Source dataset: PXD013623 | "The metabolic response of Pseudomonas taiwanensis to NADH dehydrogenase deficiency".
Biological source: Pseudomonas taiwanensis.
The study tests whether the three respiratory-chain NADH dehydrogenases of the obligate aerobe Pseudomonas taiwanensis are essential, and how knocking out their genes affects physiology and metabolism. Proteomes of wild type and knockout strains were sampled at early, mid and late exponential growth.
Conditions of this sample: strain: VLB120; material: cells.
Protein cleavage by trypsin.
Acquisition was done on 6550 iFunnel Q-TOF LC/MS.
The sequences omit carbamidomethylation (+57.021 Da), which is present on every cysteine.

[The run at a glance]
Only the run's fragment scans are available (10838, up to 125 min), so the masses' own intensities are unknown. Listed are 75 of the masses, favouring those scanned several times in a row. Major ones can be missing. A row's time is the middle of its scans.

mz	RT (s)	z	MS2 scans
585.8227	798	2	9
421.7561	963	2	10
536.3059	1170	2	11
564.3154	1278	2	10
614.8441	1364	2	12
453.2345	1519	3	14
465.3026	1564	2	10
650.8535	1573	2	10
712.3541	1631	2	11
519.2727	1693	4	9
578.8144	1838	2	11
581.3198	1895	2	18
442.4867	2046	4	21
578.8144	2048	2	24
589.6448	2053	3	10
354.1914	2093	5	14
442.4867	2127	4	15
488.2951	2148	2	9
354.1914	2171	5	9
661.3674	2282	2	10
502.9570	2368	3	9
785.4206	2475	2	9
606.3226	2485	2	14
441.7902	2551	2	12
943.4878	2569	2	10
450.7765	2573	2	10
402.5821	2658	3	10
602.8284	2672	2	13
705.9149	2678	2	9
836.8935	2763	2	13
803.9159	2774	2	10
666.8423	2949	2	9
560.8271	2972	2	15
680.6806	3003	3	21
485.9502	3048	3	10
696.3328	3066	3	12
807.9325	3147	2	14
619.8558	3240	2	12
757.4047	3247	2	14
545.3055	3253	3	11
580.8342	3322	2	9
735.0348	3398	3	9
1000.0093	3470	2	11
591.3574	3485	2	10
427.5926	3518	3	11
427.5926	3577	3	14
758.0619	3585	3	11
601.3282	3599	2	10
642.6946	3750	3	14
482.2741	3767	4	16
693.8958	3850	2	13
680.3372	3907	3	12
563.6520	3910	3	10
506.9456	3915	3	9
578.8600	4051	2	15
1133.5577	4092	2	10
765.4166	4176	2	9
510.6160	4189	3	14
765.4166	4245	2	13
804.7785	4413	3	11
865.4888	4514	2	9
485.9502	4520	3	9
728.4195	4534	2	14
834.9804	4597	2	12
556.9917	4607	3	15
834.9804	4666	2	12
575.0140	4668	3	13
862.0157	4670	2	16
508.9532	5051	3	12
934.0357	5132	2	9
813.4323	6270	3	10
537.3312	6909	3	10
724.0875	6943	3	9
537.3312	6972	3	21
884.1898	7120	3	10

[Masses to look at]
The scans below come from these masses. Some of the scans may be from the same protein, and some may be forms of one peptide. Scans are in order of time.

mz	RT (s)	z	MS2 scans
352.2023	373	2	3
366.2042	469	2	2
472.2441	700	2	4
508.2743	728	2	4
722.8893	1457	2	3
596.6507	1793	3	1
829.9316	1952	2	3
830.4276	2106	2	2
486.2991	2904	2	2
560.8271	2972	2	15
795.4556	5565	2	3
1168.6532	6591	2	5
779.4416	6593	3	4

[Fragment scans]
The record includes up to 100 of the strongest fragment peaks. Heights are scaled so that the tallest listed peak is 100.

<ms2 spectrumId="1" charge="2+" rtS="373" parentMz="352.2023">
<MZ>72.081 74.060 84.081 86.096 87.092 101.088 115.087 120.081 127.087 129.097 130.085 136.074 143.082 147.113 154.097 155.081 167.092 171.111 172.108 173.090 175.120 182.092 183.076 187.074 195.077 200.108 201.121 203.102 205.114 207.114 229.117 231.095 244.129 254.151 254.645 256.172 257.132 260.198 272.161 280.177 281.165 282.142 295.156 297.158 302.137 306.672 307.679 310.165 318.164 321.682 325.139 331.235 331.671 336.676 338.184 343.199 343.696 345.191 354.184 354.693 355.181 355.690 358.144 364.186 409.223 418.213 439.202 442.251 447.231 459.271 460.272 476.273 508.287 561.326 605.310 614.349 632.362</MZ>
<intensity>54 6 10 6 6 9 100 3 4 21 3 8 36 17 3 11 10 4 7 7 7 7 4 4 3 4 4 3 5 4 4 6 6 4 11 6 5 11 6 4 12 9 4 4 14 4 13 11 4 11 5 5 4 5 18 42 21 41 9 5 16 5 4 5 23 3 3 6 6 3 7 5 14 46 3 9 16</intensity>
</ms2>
Best candidate: AATEALK (0.99)
Peak identities:
y1	147.113
y2	260.198
y3	331.235
y4	460.272
y5	561.326
y5++	281.165
y6	632.362
b2	143.082
b3	244.129
y1-NH3	130.085
y5-H2O++	272.161
y6-H2O	614.349
y6-H2O++	307.679
a2	115.087
precursor-H2O++	343.199
precursor-NH3++	343.696
int(AT-H2O)	155.081
int(AT)	173.090
int(ATE)	302.137
immonium T	74.060
immonium K-NH3	84.081
immonium L/I	86.096

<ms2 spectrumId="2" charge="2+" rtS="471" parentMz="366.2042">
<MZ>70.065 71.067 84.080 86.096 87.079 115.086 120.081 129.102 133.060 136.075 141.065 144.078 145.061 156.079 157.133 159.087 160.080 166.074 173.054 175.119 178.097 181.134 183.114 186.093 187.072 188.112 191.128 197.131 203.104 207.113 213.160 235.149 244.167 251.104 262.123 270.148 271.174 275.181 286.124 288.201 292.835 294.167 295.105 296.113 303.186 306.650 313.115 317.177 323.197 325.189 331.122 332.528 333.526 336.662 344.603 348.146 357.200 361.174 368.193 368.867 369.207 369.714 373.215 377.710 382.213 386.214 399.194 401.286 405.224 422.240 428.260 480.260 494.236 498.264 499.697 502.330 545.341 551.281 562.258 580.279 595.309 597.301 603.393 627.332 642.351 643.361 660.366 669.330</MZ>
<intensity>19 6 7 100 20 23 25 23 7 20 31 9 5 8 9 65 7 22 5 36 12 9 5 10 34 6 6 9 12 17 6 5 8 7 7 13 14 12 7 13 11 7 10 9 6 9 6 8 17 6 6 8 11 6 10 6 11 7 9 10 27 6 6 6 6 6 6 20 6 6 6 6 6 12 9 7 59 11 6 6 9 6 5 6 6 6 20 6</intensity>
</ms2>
Best candidate: ADGSIIR (0.98)
Peak identities:
y1	175.119
y2	288.201
y3	401.286
y5	545.341
y6	660.366
b2	187.072
b4	331.122
y2-NH3	271.174
y6-H2O	642.351
b4-H2O	313.115
precursor-H2O++	357.200
immonium L/I	86.096

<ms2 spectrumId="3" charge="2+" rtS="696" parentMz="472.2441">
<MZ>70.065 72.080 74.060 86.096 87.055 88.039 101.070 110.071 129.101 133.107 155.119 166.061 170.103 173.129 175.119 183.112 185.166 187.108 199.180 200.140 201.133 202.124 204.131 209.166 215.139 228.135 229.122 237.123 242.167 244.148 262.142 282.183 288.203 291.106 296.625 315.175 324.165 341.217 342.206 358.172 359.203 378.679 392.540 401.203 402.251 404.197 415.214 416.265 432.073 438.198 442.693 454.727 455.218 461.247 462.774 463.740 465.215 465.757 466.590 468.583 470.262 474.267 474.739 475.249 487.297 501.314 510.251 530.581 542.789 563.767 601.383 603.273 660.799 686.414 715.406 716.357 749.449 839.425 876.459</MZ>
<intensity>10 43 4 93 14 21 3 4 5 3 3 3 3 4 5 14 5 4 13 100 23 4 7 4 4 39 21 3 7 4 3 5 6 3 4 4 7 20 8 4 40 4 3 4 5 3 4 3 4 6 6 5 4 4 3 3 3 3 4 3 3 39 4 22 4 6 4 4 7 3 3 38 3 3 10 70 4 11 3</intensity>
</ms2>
Best candidate: NLLEDPSR (0.90)
Peak identities:
y1	175.119
y3	359.203
y5	603.273
y6	716.357
b2	228.135
b3	341.217
b4	470.262
a1	87.055
a2	200.140
immonium P	70.065
immonium L/I	86.096
immonium D	88.039

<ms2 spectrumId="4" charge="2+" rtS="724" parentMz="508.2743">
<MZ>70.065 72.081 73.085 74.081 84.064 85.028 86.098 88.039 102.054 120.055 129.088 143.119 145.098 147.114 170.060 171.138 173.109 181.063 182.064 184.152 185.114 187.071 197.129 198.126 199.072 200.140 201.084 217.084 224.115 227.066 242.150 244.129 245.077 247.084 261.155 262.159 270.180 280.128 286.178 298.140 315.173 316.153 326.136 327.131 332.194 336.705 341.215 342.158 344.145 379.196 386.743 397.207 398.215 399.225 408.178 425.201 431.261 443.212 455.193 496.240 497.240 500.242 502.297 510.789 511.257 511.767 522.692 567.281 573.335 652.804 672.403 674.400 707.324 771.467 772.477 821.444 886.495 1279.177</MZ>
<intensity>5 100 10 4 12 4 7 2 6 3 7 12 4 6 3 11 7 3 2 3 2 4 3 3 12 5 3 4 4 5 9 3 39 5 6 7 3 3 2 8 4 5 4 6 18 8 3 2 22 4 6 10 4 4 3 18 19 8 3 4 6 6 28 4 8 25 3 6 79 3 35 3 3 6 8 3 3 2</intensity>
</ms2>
Best candidate: EDVVAAVANK (0.99)
Peak identities:
y1	147.114
y2	261.155
y3	332.194
y4	431.261
y5	502.297
y6	573.335
y7	672.403
y7++	336.705
y8	771.467
y9	886.495
b2	245.077
b3	344.145
b4	443.212
y2-NH3	244.129
b2-H2O	227.066
b3-H2O	326.136
b4-H2O	425.201
b5-H2O	496.240
b6-H2O	567.281
a1	102.054
a2	217.084
a3	316.153
int(VAA)	242.150
int(VVA)	270.180
immonium V	72.081
immonium D	88.039
immonium V M+1	73.085

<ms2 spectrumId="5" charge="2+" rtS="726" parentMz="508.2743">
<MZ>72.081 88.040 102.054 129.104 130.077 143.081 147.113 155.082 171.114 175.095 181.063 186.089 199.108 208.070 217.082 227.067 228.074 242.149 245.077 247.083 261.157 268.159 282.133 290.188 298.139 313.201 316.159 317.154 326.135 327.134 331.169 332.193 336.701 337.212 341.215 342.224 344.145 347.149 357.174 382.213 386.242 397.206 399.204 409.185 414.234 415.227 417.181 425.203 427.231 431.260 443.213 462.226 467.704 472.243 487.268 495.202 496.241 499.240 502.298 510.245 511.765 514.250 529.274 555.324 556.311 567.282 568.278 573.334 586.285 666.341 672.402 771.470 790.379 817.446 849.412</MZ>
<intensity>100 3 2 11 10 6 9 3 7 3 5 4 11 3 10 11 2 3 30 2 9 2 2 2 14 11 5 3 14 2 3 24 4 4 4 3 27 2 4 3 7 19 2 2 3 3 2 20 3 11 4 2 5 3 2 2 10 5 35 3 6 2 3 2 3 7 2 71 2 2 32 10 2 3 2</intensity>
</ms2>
Same precursor as scan 4 and at about the same time. The peaks in common include that scan's y2, y3, y4, y5, y6, y7, y7++ and y8.
Best candidate: EDVVAAVANK (0.99)
Peak identities:
y1	147.113
y2	261.157
y3	332.193
y4	431.260
y5	502.298
y6	573.334
y7	672.402
y7++	336.701
y8	771.470
y8++	386.242
b2	245.077
b3	344.145
b4	443.213
b5	514.250
y1-H2O	129.104
y4-NH3	414.234
y6-NH3	556.311
b2-H2O	227.067
b3-H2O	326.135
b4-H2O	425.203
b5-H2O	496.241
b6-H2O	567.282
b7-H2O	666.341
a1	102.054
a2	217.082
int(AA)	143.081
int(VA)	171.114
int(AN)	186.089
int(VAA)	242.149
immonium V	72.081
immonium D	88.040

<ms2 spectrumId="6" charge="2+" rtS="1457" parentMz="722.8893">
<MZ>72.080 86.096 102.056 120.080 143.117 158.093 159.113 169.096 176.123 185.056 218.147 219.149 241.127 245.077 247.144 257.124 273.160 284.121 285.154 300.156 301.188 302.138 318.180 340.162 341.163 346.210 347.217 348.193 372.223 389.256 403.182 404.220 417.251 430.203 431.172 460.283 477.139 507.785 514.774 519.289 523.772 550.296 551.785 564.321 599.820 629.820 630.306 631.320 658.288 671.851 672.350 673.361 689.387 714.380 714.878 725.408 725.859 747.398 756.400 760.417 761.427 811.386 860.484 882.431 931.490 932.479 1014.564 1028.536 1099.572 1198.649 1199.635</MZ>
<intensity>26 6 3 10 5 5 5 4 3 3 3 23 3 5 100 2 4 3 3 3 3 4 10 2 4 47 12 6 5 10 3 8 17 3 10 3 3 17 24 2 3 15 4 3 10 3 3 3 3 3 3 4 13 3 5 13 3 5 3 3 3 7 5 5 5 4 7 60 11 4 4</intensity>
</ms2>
Best candidate: VFVAPGNAGTAIEAK (0.99)
Peak identities:
y2	218.147
y4	460.283
y7	689.387
y8	760.417
y10	931.490
y11	1028.536
y11++	514.774
y12	1099.572
y12++	550.296
y13	1198.649
y13++	599.820
y14++	673.361
b2	247.144
b3	346.210
b4	417.251
b8	756.400
y7-NH3	672.350
a2	219.149
a4	389.256
precursor-NH3++	714.380
int(AP)	169.096
int(FVA)	318.180
int(APGN)	340.162
immonium V	72.080
immonium L/I	86.096
immonium E	102.056
immonium F	120.080

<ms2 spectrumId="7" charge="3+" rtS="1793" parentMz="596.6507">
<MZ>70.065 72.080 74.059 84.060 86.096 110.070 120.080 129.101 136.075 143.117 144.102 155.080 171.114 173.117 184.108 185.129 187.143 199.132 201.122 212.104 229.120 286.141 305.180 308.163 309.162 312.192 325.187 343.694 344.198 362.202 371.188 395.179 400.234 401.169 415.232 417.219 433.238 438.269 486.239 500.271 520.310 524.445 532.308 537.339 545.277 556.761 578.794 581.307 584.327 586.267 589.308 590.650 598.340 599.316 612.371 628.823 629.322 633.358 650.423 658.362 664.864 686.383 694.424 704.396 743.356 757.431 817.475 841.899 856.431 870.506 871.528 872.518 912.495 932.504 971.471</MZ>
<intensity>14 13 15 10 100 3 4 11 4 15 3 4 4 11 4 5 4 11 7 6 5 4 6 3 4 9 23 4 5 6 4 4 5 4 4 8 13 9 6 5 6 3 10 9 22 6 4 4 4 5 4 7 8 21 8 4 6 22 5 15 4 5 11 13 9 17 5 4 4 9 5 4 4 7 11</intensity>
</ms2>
Best candidate: KLAEEN[Deamidated]GIDLATVAGTGK (0.90)
Peak identities:
y1++	74.059
y3	305.180
y4	362.202
y5	433.238
y6	532.308
y7	633.358
y8	704.396
y9	817.475
y10	932.504
b7	743.356
b8	856.431
b9	971.471
b9++	486.239
b12++	628.823
y1-H2O	129.101
y4-H2O	344.198
y5-H2O	415.232
y8-H2O	686.383
y8-H2O++	343.694
y9-H2O++	400.234
precursor-H2O+++	590.650
int(GI-CO)	143.117
int(GI)	171.114
int(LA)	185.129
int(TV)	201.122
int(ID)	229.120
int(N[Deamidated]GI)	286.141
int(N[Deamidated]GID)	401.169
immonium V	72.080
immonium L/I	86.096

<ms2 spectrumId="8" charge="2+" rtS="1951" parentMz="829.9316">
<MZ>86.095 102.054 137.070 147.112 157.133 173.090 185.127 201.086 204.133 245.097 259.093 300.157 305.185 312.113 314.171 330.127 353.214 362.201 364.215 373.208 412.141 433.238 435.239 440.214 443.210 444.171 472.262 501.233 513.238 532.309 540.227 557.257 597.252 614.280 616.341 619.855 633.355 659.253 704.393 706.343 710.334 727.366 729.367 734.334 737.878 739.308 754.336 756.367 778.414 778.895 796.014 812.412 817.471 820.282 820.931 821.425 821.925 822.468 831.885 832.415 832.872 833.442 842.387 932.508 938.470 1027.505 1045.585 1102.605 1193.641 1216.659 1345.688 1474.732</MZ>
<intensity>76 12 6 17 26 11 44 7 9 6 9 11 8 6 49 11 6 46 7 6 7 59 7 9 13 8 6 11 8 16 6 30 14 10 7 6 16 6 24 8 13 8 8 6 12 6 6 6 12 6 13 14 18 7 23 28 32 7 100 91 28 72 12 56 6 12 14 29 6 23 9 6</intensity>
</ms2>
Compared with scan 7, the neutral mass is about 129.08 Da lighter. The peaks in common include that scan's y3, y4, y5, y6, y7, y8, y9 and y10. Moved by the same mass: that scan's b7 to 614.280 (b6 here), b8 to 727.366 (b7 here), b9 to 842.387 (b8 here).
Best candidate: LAEENGIDLATVAGTGK (0.99)
Peak identities:
y1	147.112
y2	204.133
y3	305.185
y4	362.201
y5	433.238
y6	532.309
y7	633.355
y8	704.393
y9	817.471
y10	932.508
y11	1045.585
y12	1102.605
y13	1216.659
y14	1345.688
y15	1474.732
y15++	737.878
b2	185.127
b3	314.171
b4	443.210
b5	557.257
b6	614.280
b7	727.366
b8	842.387
y7-NH3	616.341
y15-NH3++	729.367
b5-NH3	540.227
b6-NH3	597.252
b7-NH3	710.334
a2	157.133
precursor-H2O++	820.931
precursor-NH3++	821.425
int(AT)	173.090
int(AE)	201.086
int(EE)	259.093
int(DLA)	300.157
int(AEE)	330.127
int(AEEN)	444.171
immonium L/I	86.095
immonium E	102.054
precursor-NH3++ M+1	821.925

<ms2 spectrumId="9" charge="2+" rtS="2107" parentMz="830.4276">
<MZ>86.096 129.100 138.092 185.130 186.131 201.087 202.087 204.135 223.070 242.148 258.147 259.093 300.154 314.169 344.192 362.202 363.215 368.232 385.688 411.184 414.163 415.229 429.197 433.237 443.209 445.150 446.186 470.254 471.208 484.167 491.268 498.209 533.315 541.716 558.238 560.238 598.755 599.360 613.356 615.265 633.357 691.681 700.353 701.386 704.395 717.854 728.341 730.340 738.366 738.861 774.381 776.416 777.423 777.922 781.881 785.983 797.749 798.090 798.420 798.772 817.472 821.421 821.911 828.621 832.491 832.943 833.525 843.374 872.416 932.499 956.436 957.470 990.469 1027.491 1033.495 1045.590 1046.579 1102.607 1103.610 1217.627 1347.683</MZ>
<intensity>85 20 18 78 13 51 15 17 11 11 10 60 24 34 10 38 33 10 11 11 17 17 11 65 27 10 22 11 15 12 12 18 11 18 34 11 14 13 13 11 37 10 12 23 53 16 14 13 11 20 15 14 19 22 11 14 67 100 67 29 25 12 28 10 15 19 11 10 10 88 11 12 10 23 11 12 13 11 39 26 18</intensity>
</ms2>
Against scan 8, the neutral mass is about 0.99 Da heavier. The peaks in common include scan 8's y4, y5, y7, y8, y9, y10, y11 and y12. Moved by the same mass: scan 8's b5 to 558.238, b6 to 615.265, b7 to 728.341, b8 to 843.374, y13 to 1217.627.
Best candidate: LAEEN[Deamidated]GIDLATVAGTGK (0.99)
Peak identities:
y2	204.135
y4	362.202
y5	433.237
y7	633.357
y8	704.395
y9	817.472
y10	932.499
y11	1045.590
y12	1102.607
y13	1217.627
y15++	738.366
b2	185.130
b3	314.169
b4	443.209
b5	558.238
b6	615.265
b7	728.341
b8	843.374
b10	1027.491
y1-H2O	129.100
y4-H2O	344.192
y5-H2O	415.229
a7	700.353
precursor-H2O++	821.421
precursor-NH3++	821.911
int(AE)	201.087
int(EE)	259.093
int(DLA)	300.154
immonium L/I	86.096
b2 M+1	186.131

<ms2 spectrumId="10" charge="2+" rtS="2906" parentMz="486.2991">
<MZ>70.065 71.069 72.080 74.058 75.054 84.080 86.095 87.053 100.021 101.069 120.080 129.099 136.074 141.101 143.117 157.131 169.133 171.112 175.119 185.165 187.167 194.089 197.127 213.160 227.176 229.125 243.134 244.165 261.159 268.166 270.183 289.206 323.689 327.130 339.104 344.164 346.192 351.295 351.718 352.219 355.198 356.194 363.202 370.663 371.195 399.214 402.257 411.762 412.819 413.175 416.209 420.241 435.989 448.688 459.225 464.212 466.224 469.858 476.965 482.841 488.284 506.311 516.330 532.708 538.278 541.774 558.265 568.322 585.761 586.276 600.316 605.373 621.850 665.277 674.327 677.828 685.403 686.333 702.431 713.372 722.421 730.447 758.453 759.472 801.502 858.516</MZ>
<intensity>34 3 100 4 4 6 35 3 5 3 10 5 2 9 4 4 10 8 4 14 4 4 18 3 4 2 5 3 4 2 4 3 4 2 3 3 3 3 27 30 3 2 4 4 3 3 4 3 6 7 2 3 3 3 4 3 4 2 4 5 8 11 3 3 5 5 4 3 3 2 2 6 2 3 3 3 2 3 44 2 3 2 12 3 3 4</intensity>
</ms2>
Best candidate: LGVPVIFAR (0.99)
Peak identities:
y1	175.119
y4	506.311
y5	605.373
y6	702.431
y6++	351.718
y7	801.502
y8	858.516
b2	171.112
b3	270.183
y2-NH3	229.125
y6-NH3	685.403
a2	143.117
int(VP-CO)	169.133
int(VI-CO)	185.165
int(VP)	197.127
int(VI)	213.160
int(IF)	261.159
immonium P	70.065
immonium V	72.080
immonium L/I	86.095
immonium F	120.080
immonium P M+1	71.069

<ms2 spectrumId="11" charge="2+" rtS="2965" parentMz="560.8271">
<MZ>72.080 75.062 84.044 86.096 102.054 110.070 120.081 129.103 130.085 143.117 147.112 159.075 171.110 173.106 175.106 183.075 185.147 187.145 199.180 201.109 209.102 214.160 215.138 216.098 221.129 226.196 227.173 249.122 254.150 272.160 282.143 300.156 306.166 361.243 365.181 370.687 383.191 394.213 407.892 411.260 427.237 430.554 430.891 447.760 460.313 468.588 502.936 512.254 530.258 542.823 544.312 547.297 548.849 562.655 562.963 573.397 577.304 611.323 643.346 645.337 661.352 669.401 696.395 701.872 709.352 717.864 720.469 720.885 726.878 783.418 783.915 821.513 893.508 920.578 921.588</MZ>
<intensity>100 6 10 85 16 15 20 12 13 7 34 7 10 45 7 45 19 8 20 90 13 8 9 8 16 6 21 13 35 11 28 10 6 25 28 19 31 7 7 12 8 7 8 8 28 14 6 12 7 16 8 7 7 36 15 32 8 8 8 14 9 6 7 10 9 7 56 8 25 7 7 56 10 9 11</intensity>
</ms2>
Best candidate: EAVTFLVTIK (0.99)
Peak identities:
y1	147.112
y3	361.243
y4	460.313
y5	573.397
y6	720.469
y7	821.513
y7++	411.260
y8	920.578
b3	300.156
b6	661.352
y1-H2O	129.103
y1-NH3	130.085
b2-H2O	183.075
b3-H2O	282.143
b4-H2O	383.191
b5-H2O	530.258
b6-H2O	643.346
a1	102.054
a3	272.160
int(TI-CO)	187.145
int(TI)	215.138
int(TF-CO)	221.129
int(TF)	249.122
immonium V	72.080
immonium E-H2O	84.044
immonium L/I	86.096
immonium F	120.081

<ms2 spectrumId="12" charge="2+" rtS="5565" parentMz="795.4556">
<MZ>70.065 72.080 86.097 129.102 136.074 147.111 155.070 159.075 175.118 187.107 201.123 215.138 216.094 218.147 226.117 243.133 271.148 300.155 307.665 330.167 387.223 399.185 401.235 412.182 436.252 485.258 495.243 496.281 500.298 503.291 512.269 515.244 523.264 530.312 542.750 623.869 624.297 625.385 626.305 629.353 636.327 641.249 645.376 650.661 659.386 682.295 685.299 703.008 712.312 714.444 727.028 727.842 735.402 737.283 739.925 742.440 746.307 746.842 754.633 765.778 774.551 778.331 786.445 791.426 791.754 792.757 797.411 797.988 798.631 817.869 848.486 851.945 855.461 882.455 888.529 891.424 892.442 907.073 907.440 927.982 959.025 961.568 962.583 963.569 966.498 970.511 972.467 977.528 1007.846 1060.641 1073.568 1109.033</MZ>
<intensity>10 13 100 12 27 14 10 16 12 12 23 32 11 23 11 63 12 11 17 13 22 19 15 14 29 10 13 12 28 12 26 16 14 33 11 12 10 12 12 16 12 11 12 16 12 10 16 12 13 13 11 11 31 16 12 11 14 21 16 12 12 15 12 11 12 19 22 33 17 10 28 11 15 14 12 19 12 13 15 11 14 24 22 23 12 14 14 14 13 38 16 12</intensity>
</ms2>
Best candidate: LESSLVLLVEAAFAK (0.99)
Peak identities:
y1	147.111
y2	218.147
y4	436.252
y6	636.327
y7	735.402
y8	848.486
y9	961.568
y10	1060.641
b2	243.133
b3	330.167
b6	629.353
b7	742.440
y1-H2O	129.102
y2-NH3	201.123
b4-H2O	399.185
b5-H2O	512.269
a2	215.138
precursor-H2O++	786.445
int(VEA)	300.155
int(SSLV)	387.223
immonium V	72.080
immonium L/I	86.097

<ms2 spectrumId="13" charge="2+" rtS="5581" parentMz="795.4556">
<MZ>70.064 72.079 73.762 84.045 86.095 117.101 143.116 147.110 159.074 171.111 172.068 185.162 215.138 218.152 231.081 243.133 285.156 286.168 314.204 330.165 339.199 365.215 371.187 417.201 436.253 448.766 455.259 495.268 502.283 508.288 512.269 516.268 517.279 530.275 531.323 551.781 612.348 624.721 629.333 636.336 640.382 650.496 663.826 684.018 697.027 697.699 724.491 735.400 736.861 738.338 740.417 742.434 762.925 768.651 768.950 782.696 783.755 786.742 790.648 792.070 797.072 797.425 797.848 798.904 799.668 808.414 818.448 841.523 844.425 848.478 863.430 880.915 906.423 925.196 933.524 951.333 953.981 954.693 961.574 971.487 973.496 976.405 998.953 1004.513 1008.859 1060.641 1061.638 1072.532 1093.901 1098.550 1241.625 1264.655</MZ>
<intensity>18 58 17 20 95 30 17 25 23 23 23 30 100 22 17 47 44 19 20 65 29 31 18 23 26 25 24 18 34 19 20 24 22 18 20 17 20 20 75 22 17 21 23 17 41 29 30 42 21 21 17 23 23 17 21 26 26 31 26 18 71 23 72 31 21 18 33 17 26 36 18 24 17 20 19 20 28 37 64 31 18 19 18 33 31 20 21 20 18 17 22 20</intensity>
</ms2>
The same precursor as scan 12 and at about the same time. Recurring here: that scan's y1, y2, y4, y6, y7, y8, y9 and y10.
Best candidate: LESSLVLLVEAAFAK (0.99)
Peak identities:
y1	147.110
y2	218.152
y3	365.215
y4	436.253
y6	636.336
y7	735.400
y8	848.478
y9	961.574
y10	1060.641
b2	243.133
b3	330.165
b4	417.201
b5	530.275
b7	742.434
b5-H2O	512.269
a2	215.138
a5	502.283
immonium V	72.079
immonium E-H2O	84.045
immonium L/I	86.095
y10 M+1	1061.638

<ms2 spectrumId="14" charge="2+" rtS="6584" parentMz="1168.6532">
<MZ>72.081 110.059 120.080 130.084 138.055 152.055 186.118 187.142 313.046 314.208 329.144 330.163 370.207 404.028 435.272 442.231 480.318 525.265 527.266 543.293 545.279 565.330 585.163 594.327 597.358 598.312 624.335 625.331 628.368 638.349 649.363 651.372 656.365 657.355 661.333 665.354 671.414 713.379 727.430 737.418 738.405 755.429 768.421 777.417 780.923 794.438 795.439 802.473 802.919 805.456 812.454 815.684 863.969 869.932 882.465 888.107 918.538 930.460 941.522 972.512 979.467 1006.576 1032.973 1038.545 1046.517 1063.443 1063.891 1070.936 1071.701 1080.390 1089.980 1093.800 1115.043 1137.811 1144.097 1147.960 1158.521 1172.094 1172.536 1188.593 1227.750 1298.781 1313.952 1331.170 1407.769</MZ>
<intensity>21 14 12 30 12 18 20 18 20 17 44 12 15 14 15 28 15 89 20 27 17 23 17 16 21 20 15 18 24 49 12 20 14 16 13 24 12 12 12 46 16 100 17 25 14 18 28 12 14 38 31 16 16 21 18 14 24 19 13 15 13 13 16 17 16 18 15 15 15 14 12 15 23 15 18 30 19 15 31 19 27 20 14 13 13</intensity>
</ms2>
Best candidate: NVDLTIVGPEAPLVIGVVDLFR (0.99)
Peak identities:
y3	435.272
y5	649.363
y7	805.456
y8	918.538
y11	1227.750
y12	1298.781
b3	329.144
b4	442.231
b6	656.365
b7	755.429
b8	812.454
b10	1038.545
b5-H2O	525.265
b6-H2O	638.349
b7-H2O	737.418
b7-NH3	738.405
b8-H2O	794.438
a6	628.368
a7	727.430
int(TIV)	314.208
int(DLT)	330.163
int(PLVIG)	480.318
immonium V	72.081
immonium F	120.080

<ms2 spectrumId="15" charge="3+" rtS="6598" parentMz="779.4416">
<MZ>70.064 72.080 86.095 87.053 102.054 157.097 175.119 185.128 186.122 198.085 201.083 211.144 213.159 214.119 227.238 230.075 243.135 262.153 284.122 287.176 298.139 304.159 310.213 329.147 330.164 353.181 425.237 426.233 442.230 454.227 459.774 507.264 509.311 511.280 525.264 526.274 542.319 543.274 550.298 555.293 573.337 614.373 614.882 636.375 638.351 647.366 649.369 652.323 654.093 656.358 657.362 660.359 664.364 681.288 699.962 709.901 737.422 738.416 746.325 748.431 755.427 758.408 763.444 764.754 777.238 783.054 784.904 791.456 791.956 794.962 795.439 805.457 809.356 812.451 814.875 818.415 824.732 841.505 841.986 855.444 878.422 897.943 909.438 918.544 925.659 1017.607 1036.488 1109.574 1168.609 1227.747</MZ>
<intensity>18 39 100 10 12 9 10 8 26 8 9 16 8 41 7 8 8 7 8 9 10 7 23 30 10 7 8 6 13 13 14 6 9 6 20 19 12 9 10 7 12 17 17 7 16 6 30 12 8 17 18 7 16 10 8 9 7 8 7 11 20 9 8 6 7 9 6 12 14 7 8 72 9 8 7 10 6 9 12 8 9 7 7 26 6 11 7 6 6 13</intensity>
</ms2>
The same neutral mass as scan 14, in a different charge state and at about the same time. Shared peaks include scan 14's b4, b6, b7, b8, y5, y7, y8 and y11.
Best candidate: NVDLTIVGPEAPLVIGVVDLFR (0.99)
Peak identities:
y1	175.119
y4	550.298
y5	649.369
y6	748.431
y7	805.457
y8	918.544
y8++	459.774
y9	1017.607
y9++	509.311
y11	1227.747
y11++	614.373
y15++	791.456
b2	214.119
b3	329.147
b4	442.230
b5	543.274
b6	656.358
b7	755.427
b8	812.451
b11	1109.574
b5-H2O	525.264
b6-H2O	638.351
b7-H2O	737.422
b7-NH3	738.416
b8-NH3	795.439
a2	186.122
int(VG)	157.097
int(PL)	211.144
int(IV)	213.159
int(GPE)	284.122
int(PEA)	298.139
int(PLV)	310.213
int(DLT)	330.164
immonium P	70.064
immonium V	72.080
immonium L/I	86.095
immonium E	102.054
y15++ M+1	791.956

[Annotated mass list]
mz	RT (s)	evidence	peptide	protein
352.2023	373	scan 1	AATEALK	odhB
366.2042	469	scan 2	ADGSIIR	rplN
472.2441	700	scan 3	NLLEDPSR	odhB
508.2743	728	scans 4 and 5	EDVVAAVANK	odhB
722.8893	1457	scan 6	VFVAPGNAGTAIEAK	purD
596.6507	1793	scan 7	KLAEEN[Deamidated]GIDLATVAGTGK	odhB
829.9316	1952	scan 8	LAEENGIDLATVAGTGK	odhB
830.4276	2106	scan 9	LAEEN[Deamidated]GIDLATVAGTGK	odhB
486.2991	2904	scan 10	LGVPVIFAR	xpt
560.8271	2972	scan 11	EAVTFLVTIK	odhB
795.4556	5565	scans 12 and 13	LESSLVLLVEAAFAK	purD
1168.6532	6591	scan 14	NVDLTIVGPEAPLVIGVVDLFR	purD
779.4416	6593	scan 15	NVDLTIVGPEAPLVIGVVDLFR	purD

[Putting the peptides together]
- Scans 1, 3, 4, 5, 7, 8, 9 and 11: 6 peptides of Dihydrolipoyllysine-residue succinyltransferase component of 2-oxoglutarate dehydrogenase complex (odhB, A0A7L9GG88). These scans cover residues 115-132, 139-148, 243-249 and 385-402 of its 407 residues.
- Scans 6, 12, 13, 14 and 15: 3 peptides of Phosphoribosylamine--glycine ligase (purD, A0ABR6V3F0). These scans cover residues 28-42, 63-84 and 302-316 of its 431 residues.